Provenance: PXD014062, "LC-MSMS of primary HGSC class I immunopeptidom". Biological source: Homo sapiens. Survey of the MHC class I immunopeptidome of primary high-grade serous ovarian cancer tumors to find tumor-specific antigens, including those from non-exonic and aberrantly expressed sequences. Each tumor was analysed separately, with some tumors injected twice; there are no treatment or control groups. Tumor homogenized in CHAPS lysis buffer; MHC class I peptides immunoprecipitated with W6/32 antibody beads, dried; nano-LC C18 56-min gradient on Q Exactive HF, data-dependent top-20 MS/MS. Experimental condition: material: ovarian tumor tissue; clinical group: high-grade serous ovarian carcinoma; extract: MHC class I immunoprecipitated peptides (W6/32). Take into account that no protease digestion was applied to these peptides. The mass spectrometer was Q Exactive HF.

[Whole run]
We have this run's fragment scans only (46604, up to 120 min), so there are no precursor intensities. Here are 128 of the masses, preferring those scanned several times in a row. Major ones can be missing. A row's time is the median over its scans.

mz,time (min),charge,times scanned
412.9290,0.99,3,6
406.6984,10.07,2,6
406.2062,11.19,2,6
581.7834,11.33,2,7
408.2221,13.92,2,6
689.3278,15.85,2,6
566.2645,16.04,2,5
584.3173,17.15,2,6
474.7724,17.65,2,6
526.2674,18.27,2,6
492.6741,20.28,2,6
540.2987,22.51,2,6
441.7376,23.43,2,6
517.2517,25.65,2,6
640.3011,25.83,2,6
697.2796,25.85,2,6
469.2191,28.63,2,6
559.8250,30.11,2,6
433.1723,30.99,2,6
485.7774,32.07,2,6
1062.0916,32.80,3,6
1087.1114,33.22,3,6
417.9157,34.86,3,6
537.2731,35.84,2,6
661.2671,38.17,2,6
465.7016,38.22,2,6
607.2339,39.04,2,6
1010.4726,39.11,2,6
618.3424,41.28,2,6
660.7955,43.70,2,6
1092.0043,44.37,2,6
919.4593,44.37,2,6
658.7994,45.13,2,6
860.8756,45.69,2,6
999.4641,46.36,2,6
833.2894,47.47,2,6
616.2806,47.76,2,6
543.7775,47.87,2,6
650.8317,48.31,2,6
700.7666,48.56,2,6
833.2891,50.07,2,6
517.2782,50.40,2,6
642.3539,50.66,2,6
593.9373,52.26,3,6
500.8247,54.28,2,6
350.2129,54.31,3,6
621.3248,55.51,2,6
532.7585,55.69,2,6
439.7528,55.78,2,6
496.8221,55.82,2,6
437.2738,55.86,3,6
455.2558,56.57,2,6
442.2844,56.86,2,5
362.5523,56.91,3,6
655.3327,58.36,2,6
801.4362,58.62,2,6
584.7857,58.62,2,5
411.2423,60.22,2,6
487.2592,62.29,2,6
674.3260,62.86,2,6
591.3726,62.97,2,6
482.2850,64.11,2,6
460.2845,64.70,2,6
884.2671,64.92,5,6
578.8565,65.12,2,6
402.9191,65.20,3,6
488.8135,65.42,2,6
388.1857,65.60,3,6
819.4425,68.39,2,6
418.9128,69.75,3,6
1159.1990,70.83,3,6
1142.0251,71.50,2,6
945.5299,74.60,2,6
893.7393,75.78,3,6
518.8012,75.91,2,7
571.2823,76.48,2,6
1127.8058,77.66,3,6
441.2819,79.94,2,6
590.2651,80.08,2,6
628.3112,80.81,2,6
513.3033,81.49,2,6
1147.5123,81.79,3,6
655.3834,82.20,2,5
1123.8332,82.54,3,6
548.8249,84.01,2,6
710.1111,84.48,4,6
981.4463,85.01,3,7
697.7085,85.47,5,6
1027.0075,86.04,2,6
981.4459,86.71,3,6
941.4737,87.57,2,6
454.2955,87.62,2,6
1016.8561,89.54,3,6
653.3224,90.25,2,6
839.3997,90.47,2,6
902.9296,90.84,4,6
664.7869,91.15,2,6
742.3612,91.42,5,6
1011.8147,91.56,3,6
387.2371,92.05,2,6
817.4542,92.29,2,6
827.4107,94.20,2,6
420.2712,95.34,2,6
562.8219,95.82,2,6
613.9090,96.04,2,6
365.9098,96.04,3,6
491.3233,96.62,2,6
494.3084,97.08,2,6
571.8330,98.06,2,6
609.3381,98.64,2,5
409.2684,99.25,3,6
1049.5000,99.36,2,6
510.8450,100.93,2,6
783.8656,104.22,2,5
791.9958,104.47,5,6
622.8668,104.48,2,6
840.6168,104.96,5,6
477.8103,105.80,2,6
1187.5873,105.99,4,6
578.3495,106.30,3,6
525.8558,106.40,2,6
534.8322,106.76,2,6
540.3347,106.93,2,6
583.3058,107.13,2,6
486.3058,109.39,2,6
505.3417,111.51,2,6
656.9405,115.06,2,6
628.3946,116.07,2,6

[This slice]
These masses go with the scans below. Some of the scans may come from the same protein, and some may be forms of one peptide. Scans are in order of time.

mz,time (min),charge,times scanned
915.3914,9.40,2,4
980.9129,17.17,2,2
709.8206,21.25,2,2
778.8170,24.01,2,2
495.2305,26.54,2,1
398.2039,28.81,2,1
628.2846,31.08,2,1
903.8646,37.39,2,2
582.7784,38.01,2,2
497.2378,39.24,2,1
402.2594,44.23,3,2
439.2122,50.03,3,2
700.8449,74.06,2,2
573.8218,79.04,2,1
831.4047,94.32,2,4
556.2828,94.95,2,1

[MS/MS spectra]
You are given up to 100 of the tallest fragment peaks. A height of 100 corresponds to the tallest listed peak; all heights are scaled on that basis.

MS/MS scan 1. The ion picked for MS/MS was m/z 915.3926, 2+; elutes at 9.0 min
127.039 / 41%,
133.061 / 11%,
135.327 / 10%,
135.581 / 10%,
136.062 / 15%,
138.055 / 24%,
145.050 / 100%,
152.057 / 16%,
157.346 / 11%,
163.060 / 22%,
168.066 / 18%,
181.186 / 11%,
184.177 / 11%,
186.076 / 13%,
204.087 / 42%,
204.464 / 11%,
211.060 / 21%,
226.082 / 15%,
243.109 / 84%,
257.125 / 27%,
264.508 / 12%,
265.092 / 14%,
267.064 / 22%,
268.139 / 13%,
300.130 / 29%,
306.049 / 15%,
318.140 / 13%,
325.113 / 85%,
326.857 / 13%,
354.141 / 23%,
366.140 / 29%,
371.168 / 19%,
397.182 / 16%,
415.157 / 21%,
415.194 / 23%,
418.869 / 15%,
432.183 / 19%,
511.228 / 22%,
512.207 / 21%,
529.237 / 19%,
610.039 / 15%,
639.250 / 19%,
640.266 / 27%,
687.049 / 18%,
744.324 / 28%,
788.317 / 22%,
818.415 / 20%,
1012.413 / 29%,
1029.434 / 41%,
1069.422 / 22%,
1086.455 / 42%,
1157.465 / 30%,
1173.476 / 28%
Likeliest peptide: ASQQNQSGPSGNNQNQGN - 0.99
From: TAR DNA-binding protein 43 (TARDBP, Q13148)
Interpreted peaks: 133.061 [y1] | 300.130 [y3-18] | 318.140 [y3] | 371.168 [int. QQN] | 397.182 [b4-18] | 415.157 [y4-17] | 415.194 [b4] | 432.183 [y4] | 511.228 [b5-18] | 512.207 [b5-17] | 529.237 [b5] | 640.266 [b6-17] | 744.324 [b7] | 1012.413 [y10-17] | 1029.434 [y10] | 1069.422 [y11-17] | 1086.455 [y11] | 1173.476 [y12]

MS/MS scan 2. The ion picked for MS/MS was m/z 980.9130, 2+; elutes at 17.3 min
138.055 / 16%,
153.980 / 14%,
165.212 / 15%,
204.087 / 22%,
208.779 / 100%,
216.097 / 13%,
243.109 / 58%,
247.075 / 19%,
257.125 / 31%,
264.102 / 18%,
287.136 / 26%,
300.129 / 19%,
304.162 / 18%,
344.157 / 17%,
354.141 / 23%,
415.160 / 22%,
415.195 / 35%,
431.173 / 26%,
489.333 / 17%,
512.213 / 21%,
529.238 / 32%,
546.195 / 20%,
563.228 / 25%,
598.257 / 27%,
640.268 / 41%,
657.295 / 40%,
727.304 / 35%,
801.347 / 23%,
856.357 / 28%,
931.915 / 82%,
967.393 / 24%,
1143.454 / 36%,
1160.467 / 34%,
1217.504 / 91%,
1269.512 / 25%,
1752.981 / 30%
Relative to scan 1, the neutral mass is about 131.04 Da heavier. Shared peaks include that scan's b4 and b5. Shifted by that mass: scan 1's y1 to 264.102 (y2 here), y4 to 563.228 (y5 here), y10 to 1160.467 (y11 here), y11 to 1217.504 (y12 here).
Likeliest peptide: ASQQNQSGPSGNNQNQGNM - 0.90
From: TAR DNA-binding protein 43 (TARDBP, Q13148)
Interpreted peaks: 216.097 [int. SQ] | 243.109 [int. QN] | 247.075 [y2-17] | 257.125 [int. QQ] | 264.102 [y2] | 287.136 [b3] | 300.129 [int. NQG] | 344.157 [int. SQQ] | 415.195 [b4] | 431.173 [y4-18] | 512.213 [b5-17] | 529.238 [b5] | 546.195 [y5-17] | 563.228 [y5] | 598.257 [int. PSGNNQ] | 640.268 [b6-17] | 657.295 [b6] | 727.304 [b7-17] | 801.347 [b8] | 1143.454 [y11-17] | 1160.467 [y11] | 1217.504 [y12]

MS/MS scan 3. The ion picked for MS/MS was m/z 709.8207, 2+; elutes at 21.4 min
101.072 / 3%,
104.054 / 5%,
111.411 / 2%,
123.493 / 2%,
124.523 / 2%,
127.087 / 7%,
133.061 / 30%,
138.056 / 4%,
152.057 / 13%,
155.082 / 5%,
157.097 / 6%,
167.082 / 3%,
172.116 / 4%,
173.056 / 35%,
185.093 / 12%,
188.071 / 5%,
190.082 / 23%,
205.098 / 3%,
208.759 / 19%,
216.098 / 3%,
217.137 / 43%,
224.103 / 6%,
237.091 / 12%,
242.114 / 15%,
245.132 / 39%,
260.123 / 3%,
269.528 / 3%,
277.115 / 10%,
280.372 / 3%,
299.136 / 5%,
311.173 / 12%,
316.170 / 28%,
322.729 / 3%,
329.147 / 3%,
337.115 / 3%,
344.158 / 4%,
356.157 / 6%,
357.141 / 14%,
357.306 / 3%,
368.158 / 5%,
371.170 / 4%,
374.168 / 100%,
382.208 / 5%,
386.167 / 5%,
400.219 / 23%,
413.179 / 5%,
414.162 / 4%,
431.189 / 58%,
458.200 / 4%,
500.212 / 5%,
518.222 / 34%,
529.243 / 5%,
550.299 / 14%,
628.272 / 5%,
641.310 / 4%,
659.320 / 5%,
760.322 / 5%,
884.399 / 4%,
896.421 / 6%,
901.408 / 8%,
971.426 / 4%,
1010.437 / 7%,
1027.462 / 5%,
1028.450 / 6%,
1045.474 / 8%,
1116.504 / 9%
Likeliest peptide: MLASQQNQSGPSGN - 0.99
From: TAR DNA-binding protein 43 (TARDBP, Q13148)
Interpreted peaks: 101.072 [imm Q] | 104.054 [imm M] | 127.087 [int. GP-28] | 133.061 [y1] | 155.082 [int. GP] | 157.097 [int. PS-28] | 167.082 [int. PS-18] | 173.056 [y2-17] | 185.093 [int. PS] | 190.082 [y2] | 216.098 [int. SQ] | 217.137 [a2] | 224.103 [int. SGP-18] | 242.114 [int. SGP] | 245.132 [b2] | 277.115 [y3] | 299.136 [int. GPSG] | 316.170 [b3] | 329.147 [int. SGPS] | 344.158 [int. SQQ] | 356.157 [y4-18] | 357.141 [y4-17] | 371.170 [int. QQN] | 374.168 [y4] | 400.219 [int. LASQ] | 413.179 [y5-18] | 414.162 [y5-17] | 431.189 [y5] | 458.200 [int. SQQN] | 500.212 [y6-18] | 518.222 [y6] | 628.272 [y7-18] | 641.310 [b6-18] | 659.320 [b6] | 760.322 [y8] | 884.399 [b8-17] | 971.426 [b9-17] | 1027.462 [b10-18] | 1028.450 [b10-17] | 1045.474 [b10]

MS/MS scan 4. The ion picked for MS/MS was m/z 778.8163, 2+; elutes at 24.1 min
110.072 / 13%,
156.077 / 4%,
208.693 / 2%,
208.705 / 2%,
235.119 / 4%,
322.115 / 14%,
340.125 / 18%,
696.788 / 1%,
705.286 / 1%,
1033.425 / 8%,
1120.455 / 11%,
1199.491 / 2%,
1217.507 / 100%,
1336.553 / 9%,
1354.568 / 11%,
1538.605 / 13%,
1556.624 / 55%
Likeliest peptide: SDHPSGGSYRDSYE - 0.90
From: RNA-binding motif protein, X chromosome (RBMX, P38159) (or a close relative)
Interpreted peaks: 110.072 [imm H] | 235.119 [int. HP] | 322.115 [b3-18] | 340.125 [b3] | 705.286 [b13^2+] | 1033.425 [y9] | 1120.455 [y10] | 1199.491 [y11-18] | 1217.507 [y11] | 1336.553 [y12-18] | 1354.568 [y12] | 1556.624 [precursor]

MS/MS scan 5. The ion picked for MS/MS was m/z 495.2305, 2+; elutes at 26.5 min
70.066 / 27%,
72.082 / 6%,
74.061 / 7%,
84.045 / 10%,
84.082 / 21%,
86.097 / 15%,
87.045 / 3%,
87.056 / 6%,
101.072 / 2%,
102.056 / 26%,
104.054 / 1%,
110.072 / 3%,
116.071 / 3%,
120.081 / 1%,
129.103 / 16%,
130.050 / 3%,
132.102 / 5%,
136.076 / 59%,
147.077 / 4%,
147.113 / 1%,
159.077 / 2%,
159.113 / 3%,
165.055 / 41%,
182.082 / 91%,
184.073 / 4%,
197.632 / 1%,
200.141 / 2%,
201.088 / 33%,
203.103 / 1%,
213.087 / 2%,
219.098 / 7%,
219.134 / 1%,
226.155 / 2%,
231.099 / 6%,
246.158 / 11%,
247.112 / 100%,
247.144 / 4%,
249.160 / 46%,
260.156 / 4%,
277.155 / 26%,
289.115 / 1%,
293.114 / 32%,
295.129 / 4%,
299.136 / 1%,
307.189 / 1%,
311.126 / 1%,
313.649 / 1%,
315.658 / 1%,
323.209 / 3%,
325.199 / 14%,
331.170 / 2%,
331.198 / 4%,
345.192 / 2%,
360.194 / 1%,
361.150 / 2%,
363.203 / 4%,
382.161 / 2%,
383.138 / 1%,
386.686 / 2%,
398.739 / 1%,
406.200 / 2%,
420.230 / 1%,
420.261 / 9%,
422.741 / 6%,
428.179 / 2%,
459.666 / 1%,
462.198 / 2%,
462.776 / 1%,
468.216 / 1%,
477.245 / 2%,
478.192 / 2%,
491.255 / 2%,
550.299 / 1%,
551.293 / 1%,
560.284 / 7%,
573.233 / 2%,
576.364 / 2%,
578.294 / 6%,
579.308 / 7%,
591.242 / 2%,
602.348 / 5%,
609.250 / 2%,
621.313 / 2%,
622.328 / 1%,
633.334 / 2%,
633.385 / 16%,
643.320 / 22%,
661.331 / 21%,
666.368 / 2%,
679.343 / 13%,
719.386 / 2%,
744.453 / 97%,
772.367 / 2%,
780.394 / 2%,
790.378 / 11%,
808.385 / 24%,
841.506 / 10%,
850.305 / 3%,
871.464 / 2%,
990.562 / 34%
Likeliest peptide: KAYGGTTEY - 0.99
From: Immunoglobulin heavy variable 3-49 (IGHV3-49, A0A0A0MS15)
Interpreted peaks: 74.061 [imm T] | 84.045 [imm E-18] | 84.082 [imm K-17] | 102.056 [imm E] | 136.076 [imm Y] | 182.082 [y1] | 200.141 [b2] | 293.114 [y2-18] | 311.126 [y2] | 331.170 [b7-18^2+] | 345.192 [b3-18] | 363.203 [b3] | 420.230 [b4] | 477.245 [b5] | 550.299 [a6] | 560.284 [b6-18] | 578.294 [b6] | 609.250 [y6-18] | 661.331 [b7-18] | 679.343 [b7] | 780.394 [a8] | 790.378 [b8-18] | 808.385 [b8]
Probable co-eluting peptide: APRPPPKPM/2 at m/z 495.78, with 247.112 [y2] | 325.199 [b3] | 666.368 [y6] | 744.453 [b7] | 841.506 [b8]

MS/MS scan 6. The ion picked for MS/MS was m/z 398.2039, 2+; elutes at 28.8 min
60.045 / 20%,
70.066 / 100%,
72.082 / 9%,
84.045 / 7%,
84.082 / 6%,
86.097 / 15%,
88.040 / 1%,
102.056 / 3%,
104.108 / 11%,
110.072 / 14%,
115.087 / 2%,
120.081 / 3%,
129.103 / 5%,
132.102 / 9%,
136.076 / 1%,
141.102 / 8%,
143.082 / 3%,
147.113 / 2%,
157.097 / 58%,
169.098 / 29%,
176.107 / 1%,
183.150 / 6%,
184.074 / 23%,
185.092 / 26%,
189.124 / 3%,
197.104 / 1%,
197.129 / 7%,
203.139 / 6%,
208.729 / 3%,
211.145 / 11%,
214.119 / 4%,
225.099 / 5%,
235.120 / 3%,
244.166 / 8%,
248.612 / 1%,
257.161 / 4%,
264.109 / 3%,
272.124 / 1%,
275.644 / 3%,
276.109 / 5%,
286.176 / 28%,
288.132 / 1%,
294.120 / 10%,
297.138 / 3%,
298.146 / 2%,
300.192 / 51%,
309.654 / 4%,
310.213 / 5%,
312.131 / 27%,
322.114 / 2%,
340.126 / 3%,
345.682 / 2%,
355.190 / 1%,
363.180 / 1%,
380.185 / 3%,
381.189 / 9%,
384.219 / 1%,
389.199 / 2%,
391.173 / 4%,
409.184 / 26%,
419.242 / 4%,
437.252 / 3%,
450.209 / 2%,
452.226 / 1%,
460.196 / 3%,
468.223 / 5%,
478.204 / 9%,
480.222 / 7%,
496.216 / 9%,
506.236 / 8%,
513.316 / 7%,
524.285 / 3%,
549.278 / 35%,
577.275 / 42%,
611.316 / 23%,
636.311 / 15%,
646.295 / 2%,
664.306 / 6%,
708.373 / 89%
Likeliest peptide: SPSSHPAL - 0.99
From: Protein Niban 2 (NIBAN2, Q96TA1)
Interpreted peaks: 60.045 [a1] | 70.066 [imm P] | 86.097 [imm L/I] | 110.072 [imm H] | 132.102 [y1] | 141.102 [int. PA-28] | 157.097 [a2] | 169.098 [int. PA] | 185.092 [b2] | 197.104 [int. SH-28] | 203.139 [y2] | 225.099 [int. SH] | 235.120 [int. HP] | 248.612 [b5^2+] | 272.124 [b3] | 288.132 [b6-18^2+] | 294.120 [int. SSH-18] | 297.138 [b6^2+] | 300.192 [y3] | 312.131 [int. SSH] | 345.682 [y7-18^2+] | 389.199 [precursor-18^2+] | 409.184 [int. PSSH] | 419.242 [y4-18] | 437.252 [y4] | 468.223 [a5] | 478.204 [b5-18] | 496.216 [b5] | 506.236 [int. PSSHP] | 524.285 [y5] | 577.275 [int. PSSHPA] | 611.316 [y6] | 636.311 [a7] | 646.295 [b7-18] | 664.306 [b7] | 708.373 [y7]

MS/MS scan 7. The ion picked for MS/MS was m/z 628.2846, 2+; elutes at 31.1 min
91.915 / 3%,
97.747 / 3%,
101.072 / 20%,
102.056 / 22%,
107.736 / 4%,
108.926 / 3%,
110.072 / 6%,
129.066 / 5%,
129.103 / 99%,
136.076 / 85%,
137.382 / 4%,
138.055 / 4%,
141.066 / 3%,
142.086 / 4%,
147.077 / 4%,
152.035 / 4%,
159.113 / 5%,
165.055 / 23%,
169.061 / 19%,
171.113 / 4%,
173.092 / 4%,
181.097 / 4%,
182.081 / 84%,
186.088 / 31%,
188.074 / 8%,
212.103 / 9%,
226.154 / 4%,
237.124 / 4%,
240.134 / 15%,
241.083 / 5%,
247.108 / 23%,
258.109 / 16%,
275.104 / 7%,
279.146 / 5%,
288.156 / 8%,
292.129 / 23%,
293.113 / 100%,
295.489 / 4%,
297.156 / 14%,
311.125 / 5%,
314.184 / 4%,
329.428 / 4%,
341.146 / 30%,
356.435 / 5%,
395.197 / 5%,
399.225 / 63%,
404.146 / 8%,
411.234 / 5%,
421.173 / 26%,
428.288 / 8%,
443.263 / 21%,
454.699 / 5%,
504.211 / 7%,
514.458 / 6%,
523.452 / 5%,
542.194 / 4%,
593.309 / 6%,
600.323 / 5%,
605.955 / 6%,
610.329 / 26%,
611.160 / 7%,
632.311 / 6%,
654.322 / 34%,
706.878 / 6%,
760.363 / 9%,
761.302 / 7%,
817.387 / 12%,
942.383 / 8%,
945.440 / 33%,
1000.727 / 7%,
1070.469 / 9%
Likeliest peptide: GQKPNEYQEY - 0.99
From: Zinc finger protein 14 (ZNF14, P17017)
Interpreted peaks: 101.072 [imm Q] | 102.056 [imm E] | 136.076 [imm Y] | 169.061 [b2-17] | 182.081 [y1] | 186.088 [b2] | 212.103 [int. PN] | 226.154 [int. KP] | 258.109 [int. QE] | 292.129 [int. YQ] | 293.113 [y2-18] | 297.156 [b3-17] | 311.125 [y2] | 314.184 [b3] | 341.146 [int. PNE] | 411.234 [b4] | 421.173 [y3-18] | 504.211 [int. PNEY] | 654.322 [b6] | 817.387 [b7] | 942.383 [y7] | 945.440 [b8] | 1070.469 [y8]

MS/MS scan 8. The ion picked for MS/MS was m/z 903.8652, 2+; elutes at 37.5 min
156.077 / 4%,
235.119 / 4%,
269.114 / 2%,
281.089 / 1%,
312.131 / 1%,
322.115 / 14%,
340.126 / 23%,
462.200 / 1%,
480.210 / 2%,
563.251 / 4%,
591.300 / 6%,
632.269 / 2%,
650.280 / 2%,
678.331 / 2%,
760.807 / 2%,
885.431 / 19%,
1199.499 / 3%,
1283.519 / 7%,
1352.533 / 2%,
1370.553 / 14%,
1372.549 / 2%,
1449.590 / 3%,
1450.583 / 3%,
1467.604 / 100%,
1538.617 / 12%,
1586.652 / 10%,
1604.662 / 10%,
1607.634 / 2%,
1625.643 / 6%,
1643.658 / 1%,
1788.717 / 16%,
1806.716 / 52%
Relative to scan 4, the neutral mass is about 250.10 Da heavier. Shared peaks include that scan's b3. Moved by the same mass: that scan's y9 to 1283.519 (y11 here), y10 to 1370.553 (y12 here), y11 to 1467.604 (y13 here), y12 to 1604.662 (y14 here).
Likeliest peptide: SDHPSGGSYRDSYESY - 0.90
From: RNA-binding motif protein, X chromosome (RBMX, P38159) (or a close relative)
Interpreted peaks: 235.119 [int. HP] | 269.114 [y2] | 312.131 [a3] | 322.115 [b3-18] | 340.126 [b3] | 760.807 [b14-18^2+] | 1283.519 [y11] | 1352.533 [y12-18] | 1370.553 [y12] | 1449.590 [y13-18] | 1450.583 [y13-17] | 1467.604 [y13] | 1538.617 [b14] | 1586.652 [y14-18] | 1604.662 [y14] | 1607.634 [b15-18] | 1625.643 [b15] | 1806.716 [precursor]

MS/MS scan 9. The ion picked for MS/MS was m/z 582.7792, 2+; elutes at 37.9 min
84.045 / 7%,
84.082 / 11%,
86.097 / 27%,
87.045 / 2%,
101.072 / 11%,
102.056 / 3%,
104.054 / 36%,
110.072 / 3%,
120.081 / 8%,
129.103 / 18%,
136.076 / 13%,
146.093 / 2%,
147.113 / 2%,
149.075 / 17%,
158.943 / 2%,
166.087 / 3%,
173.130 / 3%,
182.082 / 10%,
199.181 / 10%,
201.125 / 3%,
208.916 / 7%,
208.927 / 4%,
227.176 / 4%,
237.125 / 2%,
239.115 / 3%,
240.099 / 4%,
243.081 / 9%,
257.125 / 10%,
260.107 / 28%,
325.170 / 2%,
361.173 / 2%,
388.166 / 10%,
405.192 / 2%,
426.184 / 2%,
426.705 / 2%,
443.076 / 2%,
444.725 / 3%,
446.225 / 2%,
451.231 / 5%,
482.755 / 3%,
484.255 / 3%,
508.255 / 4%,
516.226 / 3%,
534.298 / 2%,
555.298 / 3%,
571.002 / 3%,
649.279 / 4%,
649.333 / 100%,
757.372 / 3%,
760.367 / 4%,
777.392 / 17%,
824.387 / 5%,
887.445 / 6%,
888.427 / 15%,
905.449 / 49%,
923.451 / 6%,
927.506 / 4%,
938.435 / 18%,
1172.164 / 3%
Likeliest peptide: MQQQPTREF - 0.99
From: ATP-binding cassette sub-family F member 3 (ABCF3, Q9NUQ8)
Interpreted peaks: 84.045 [imm E-18] | 101.072 [imm Q] | 102.056 [imm E] | 104.054 [imm M] | 120.081 [imm F] | 166.087 [y1] | 243.081 [b2-17] | 257.125 [int. QQ] | 260.107 [b2] | 325.170 [y5^2+] | 388.166 [b3] | 451.231 [y3] | 484.255 [int. PTRE] | 508.255 [y8-18^2+] | 516.226 [b4] | 649.333 [y5] | 760.367 [y6-17] | 777.392 [y6] | 887.445 [y7-18] | 888.427 [y7-17] | 905.449 [y7]

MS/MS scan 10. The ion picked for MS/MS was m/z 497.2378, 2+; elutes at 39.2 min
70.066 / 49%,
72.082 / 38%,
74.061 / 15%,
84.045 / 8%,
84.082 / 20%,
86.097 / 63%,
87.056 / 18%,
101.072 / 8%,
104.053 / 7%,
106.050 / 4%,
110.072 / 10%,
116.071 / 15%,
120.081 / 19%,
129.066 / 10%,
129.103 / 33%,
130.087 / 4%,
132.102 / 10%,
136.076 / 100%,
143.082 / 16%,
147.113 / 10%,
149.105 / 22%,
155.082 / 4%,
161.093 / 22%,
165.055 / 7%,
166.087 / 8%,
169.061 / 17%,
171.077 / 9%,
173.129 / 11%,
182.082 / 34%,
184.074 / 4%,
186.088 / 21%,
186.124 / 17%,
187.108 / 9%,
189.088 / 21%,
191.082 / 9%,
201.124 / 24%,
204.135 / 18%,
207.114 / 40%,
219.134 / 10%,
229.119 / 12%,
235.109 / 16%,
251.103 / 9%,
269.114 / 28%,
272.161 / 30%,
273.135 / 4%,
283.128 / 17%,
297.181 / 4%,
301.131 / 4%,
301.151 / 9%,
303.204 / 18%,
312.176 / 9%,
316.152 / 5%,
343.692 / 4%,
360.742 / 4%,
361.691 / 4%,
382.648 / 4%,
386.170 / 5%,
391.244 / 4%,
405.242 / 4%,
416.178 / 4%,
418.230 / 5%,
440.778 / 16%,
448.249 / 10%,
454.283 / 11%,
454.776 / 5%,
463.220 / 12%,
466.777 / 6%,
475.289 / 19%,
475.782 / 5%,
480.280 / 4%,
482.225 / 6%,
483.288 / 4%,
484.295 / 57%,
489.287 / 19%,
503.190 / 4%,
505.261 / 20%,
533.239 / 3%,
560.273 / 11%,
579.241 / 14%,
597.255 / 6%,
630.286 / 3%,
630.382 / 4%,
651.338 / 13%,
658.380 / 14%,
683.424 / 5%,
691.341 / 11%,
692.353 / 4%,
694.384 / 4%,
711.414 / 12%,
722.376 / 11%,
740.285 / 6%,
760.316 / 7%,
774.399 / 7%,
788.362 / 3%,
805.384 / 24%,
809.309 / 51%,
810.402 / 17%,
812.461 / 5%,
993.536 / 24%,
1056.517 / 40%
Likeliest peptide: STNWSDVGK - 0.90
From: Protein SGT1 homolog (SUGT1, Q9Y2Z0)
Interpreted peaks: 72.082 [imm V] | 74.061 [imm T] | 84.082 [imm K-17] | 87.056 [imm N] | 129.103 [y1-18] | 130.087 [y1-17] | 147.113 [y1] | 161.093 [a2] | 171.077 [b2-18] | 186.124 [y2-18] | 187.108 [y2-17] | 189.088 [b2] | 204.135 [y2] | 303.204 [y3] | 418.230 [y4] | 505.261 [y5] | 691.341 [y6] | 788.362 [y7-17] | 805.384 [y7]

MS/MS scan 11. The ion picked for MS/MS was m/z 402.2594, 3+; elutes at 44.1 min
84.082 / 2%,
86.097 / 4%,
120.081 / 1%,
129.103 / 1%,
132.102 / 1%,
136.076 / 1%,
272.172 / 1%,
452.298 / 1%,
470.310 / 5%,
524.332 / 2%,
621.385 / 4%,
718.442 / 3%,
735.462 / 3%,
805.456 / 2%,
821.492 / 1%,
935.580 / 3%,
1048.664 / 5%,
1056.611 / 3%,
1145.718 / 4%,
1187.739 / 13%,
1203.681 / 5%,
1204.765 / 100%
Likeliest peptide: RLLSPPLRPR - 0.90
From: Attractin (ATRN, O75882)
Interpreted peaks: 86.097 [imm L/I] | 272.172 [y2] | 452.298 [b4-18] | 470.310 [b4] | 524.332 [y4-17] | 621.385 [y5-17] | 718.442 [y6-17] | 735.462 [y6] | 935.580 [y8] | 1048.664 [y9] | 1204.765 [precursor]

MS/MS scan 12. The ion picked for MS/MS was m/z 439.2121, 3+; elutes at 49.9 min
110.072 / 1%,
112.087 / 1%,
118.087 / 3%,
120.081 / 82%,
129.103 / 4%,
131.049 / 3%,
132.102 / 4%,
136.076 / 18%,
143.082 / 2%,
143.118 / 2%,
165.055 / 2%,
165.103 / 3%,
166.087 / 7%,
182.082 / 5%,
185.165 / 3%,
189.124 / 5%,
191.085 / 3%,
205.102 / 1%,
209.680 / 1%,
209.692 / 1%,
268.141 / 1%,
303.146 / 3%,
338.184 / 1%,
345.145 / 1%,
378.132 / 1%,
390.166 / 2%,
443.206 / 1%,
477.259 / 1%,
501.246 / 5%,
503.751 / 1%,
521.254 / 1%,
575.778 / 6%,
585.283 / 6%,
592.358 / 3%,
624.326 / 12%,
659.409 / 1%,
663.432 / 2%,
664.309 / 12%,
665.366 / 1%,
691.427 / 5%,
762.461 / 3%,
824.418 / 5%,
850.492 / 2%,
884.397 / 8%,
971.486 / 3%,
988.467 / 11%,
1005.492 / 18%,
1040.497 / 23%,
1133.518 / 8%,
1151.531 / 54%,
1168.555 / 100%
Likeliest peptide: FQRGYYRYY - 0.99
From: ATP synthase F(0) complex subunit f, mitochondrial (ATP5MF, P56134)
Interpreted peaks: 112.087 [imm R-17] | 120.081 [imm F] | 136.076 [imm Y] | 182.082 [y1] | 345.145 [y2] | 501.246 [y3] | 664.309 [y4] | 884.397 [y6] | 971.486 [b7] | 1040.497 [y7] | 1151.531 [y8-17] | 1168.555 [y8]

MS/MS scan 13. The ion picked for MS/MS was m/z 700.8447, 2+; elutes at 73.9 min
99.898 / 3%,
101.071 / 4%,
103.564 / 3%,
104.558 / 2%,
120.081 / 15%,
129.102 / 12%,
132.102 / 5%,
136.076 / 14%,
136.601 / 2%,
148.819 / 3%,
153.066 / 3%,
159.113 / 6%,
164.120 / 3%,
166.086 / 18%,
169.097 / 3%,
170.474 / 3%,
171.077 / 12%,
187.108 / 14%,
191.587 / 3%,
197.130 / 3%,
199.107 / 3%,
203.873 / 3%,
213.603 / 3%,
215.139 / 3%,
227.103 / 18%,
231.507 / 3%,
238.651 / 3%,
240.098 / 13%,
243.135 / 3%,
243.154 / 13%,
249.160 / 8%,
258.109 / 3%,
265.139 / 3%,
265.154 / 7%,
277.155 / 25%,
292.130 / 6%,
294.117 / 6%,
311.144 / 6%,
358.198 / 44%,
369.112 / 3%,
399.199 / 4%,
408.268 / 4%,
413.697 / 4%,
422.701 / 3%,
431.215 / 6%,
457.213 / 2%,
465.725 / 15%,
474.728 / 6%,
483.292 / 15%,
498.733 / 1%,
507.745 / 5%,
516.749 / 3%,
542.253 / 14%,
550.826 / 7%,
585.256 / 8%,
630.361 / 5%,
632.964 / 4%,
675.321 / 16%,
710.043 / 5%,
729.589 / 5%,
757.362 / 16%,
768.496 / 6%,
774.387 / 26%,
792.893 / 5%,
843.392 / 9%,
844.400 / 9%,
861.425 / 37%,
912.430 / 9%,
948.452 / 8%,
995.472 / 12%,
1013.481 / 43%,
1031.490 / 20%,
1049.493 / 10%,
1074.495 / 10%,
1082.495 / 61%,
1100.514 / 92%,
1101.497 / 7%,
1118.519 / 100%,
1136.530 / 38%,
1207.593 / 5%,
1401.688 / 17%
Likeliest peptide: QQRFDVSSTSVF - 0.99
From: Protein Niban 2 (NIBAN2, Q96TA1)
Interpreted peaks: 101.071 [a1] | 120.081 [imm F] | 166.086 [y1] | 240.098 [b2-17] | 265.154 [y2] | 422.701 [b7-17^2+] | 431.215 [b7^2+] | 465.725 [b8-18^2+] | 474.728 [b8^2+] | 675.321 [b5] | 757.362 [b6-17] | 774.387 [b6] | 844.400 [b7-17] | 861.425 [b7] | 948.452 [b8] | 1031.490 [b9-18] | 1049.493 [b9] | 1118.519 [b10-18] | 1136.530 [b10]

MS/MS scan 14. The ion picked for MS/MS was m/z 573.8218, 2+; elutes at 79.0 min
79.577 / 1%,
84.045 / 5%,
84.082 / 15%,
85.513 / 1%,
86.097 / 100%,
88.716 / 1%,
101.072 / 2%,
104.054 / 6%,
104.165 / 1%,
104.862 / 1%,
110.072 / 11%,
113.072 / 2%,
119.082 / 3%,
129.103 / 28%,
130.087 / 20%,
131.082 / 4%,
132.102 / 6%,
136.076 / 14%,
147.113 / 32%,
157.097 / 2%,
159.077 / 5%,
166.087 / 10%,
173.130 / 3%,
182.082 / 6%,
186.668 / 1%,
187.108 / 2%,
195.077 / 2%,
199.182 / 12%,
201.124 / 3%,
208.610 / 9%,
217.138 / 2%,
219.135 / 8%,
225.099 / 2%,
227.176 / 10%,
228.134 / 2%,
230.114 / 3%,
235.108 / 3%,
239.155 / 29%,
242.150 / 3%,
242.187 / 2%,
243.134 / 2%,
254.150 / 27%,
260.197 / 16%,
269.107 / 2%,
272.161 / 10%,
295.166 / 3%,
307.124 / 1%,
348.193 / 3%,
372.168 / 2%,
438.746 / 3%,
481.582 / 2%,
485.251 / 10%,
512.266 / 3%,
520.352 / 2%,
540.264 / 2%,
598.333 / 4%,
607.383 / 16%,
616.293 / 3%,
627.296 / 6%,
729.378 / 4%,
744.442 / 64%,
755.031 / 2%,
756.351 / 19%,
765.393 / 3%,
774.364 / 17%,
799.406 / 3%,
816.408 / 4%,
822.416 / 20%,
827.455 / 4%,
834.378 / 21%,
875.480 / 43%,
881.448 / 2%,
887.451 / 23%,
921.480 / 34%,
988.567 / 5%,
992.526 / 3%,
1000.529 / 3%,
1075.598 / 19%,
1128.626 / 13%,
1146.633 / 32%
Likeliest peptide: ASLMHSFILK - 0.99
From: Dynein light chain roadblock-type 1 (DYNLRB1, Q9NP97)
Interpreted peaks: 84.082 [imm K-17] | 86.097 [imm L/I] | 104.054 [imm M] | 110.072 [imm H] | 129.103 [y1-18] | 130.087 [y1-17] | 131.082 [a2] | 147.113 [y1] | 159.077 [b2] | 173.130 [int. SL-28] | 199.182 [int. IL-28] | 201.124 [int. SL] | 225.099 [int. HS] | 227.176 [int. IL] | 235.108 [int. SF] | 242.187 [y2-18] | 254.150 [b3-18] | 260.197 [y2] | 269.107 [int. MH] | 272.161 [b3] | 348.193 [int. SFI] | 372.168 [int. HSF] | 485.251 [int. HSFI] | 512.266 [a5] | 520.352 [y4] | 540.264 [b5] | 607.383 [y5] | 627.296 [b6] | 744.442 [y6] | 756.351 [b7-18] | 774.364 [b7] | 875.480 [y7] | 887.451 [b8] | 988.567 [y8] | 1000.529 [b9] | 1075.598 [y9] | 1146.633 [precursor]

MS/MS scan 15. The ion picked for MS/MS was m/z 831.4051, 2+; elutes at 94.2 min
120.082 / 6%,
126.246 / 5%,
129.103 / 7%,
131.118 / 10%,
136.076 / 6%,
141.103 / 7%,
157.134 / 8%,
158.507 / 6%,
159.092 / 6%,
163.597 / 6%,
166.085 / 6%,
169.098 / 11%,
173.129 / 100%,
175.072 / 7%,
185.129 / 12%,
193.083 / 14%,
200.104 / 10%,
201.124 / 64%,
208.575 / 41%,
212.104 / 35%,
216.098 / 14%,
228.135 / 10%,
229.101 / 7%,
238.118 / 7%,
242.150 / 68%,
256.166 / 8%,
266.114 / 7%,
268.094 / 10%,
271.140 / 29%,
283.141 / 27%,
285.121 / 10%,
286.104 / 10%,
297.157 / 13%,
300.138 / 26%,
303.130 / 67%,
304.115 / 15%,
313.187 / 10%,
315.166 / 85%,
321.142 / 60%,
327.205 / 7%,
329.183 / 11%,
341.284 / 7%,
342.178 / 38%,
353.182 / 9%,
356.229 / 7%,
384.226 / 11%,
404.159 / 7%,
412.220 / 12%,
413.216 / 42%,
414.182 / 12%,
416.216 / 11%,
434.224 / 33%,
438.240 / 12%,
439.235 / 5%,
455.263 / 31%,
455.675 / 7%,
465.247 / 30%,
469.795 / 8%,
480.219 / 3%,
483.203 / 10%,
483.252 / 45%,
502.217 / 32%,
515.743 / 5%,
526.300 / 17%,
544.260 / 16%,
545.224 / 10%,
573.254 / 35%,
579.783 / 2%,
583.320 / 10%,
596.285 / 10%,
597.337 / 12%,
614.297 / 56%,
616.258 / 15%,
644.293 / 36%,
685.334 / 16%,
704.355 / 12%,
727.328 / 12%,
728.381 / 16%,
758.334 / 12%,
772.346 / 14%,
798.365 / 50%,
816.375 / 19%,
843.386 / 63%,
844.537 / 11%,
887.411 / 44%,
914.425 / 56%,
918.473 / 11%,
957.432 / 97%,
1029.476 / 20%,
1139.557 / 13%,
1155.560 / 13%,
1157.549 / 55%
Likeliest peptide: SINPAMMAAAQAALQSS - 0.99
From: TAR DNA-binding protein 43 (TARDBP, Q13148)
Interpreted peaks: 141.103 [int. PA-28] | 157.134 [int. AL-28] | 169.098 [int. PA] | 173.129 [a2] | 175.072 [y2-18] | 185.129 [int. AL] | 193.083 [y2] | 200.104 [int. AQ] | 201.124 [b2] | 212.104 [int. NP] | 216.098 [int. QS] | 228.135 [int. IN] | 242.150 [int. LQ] | 256.166 [int. AAL] | 271.140 [int. AAQ] | 283.141 [int. NPA] | 297.157 [b3-18] | 300.138 [int. PAM] | 303.130 [y3-18] | 304.115 [y3-17] | 313.187 [int. ALQ] | 315.166 [b3] | 321.142 [y3] | 329.183 [int. LQS] | 342.178 [int. AAAQ] | 384.226 [a4] | 412.220 [b4] | 414.182 [int. NPAM] | 416.216 [y4-18] | 434.224 [y4] | 455.263 [a5] | 465.247 [b5-18] | 483.252 [b5] | 502.217 [int. PAMMA] | 573.254 [int. PAMMAA] | 596.285 [b6-18] | 614.297 [b6] | 704.355 [y7] | 727.328 [b7-18] | 798.365 [b8-18] | 816.375 [b8] | 887.411 [b9] | 1157.549 [b12]

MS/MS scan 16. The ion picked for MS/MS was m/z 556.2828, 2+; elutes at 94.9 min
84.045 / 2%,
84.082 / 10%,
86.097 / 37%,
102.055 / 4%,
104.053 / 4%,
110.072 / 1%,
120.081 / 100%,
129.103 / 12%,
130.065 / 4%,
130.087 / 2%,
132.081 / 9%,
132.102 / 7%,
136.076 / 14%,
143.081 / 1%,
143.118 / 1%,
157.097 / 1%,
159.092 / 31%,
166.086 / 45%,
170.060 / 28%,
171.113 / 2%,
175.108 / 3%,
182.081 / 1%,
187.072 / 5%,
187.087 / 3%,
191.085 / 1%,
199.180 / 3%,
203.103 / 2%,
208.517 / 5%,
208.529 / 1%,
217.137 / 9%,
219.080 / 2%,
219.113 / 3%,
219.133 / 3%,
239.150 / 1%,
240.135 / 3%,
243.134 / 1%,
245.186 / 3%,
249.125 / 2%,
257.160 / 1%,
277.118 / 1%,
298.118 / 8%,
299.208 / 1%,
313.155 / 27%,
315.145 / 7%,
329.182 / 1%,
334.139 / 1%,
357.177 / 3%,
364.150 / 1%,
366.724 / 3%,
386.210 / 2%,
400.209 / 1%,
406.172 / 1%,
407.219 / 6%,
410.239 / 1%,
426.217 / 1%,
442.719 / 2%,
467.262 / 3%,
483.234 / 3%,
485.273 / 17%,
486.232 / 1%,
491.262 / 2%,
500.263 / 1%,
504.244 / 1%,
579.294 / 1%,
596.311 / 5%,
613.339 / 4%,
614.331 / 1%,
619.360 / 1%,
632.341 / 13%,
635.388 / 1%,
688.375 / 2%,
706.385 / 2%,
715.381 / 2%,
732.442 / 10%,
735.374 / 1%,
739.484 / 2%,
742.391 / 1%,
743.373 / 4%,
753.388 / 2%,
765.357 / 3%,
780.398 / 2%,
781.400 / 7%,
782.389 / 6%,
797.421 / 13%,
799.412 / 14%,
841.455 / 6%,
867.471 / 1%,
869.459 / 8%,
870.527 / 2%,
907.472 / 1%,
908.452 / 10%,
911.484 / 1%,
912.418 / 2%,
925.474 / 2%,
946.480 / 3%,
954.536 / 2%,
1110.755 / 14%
Likeliest peptide: WQKGIGEFF - 0.99
From: PCNA-associated factor (PCLAF, Q15004)
Interpreted peaks: 84.045 [imm E-18] | 84.082 [imm K-17] | 86.097 [imm L/I] | 102.055 [imm E] | 120.081 [imm F] | 143.118 [int. GI-28] | 159.092 [imm W] | 166.086 [y1] | 171.113 [int. GI] | 187.072 [int. GE] | 249.125 [int. EF-28] | 257.160 [int. QK] | 277.118 [int. EF] | 298.118 [b2-17] | 299.208 [int. KGI] | 313.155 [y2] | 315.145 [b2] | 334.139 [int. GEF] | 357.177 [int. GIGE] | 400.209 [b7^2+] | 426.217 [b3-17] | 483.234 [b4-17] | 500.263 [b4] | 780.398 [y7-17] | 781.400 [b7-18] | 782.389 [b7-17] | 797.421 [y7] | 799.412 [b7] | 907.472 [y8-18] | 908.452 [y8-17] | 925.474 [y8] | 946.480 [b8]

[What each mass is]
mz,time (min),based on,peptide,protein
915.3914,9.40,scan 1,ASQQNQSGPSGNNQNQGN,TARDBP
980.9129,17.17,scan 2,ASQQNQSGPSGNNQNQGNM,TARDBP
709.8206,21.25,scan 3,MLASQQNQSGPSGN,TARDBP
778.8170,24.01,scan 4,SDHPSGGSYRDSYE,RBMX (or a close relative)
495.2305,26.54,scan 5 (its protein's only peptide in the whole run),KAYGGTTEY,IGHV3-49 (rests on one peptide)
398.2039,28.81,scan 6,SPSSHPAL,NIBAN2
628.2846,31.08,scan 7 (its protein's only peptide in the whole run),GQKPNEYQEY,ZNF14 (rests on one peptide)
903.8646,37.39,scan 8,SDHPSGGSYRDSYESY,RBMX (or a close relative)
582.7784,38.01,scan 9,MQQQPTREF,ABCF3
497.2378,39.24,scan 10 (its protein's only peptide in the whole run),STNWSDVGK,SUGT1 (rests on one peptide)
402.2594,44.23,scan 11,RLLSPPLRPR,ATRN
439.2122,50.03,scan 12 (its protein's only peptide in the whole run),FQRGYYRYY,ATP5MF (rests on one peptide)
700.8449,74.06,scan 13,QQRFDVSSTSVF,NIBAN2
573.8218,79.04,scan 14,ASLMHSFILK,DYNLRB1
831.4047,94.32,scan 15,SINPAMMAAAQAALQSS,TARDBP
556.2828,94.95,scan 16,WQKGIGEFF,PCLAF

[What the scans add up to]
- Scans 1, 2, 3 and 15: 4 peptides of TAR DNA-binding protein 43 (TARDBP, Q13148). These scans cover residues 317-333 and 339-359 of its 414 residues.
- Scans 4 and 8: 2 peptides of RNA-binding motif protein, X chromosome (RBMX, P38159). These scans cover residues 273-288 of its 391 residues. Each could also come from a close relative.
- Scans 6 and 13: 2 peptides of Protein Niban 2 (NIBAN2, Q96TA1). These scans cover residues 418-429 and 725-732 of its 746 residues.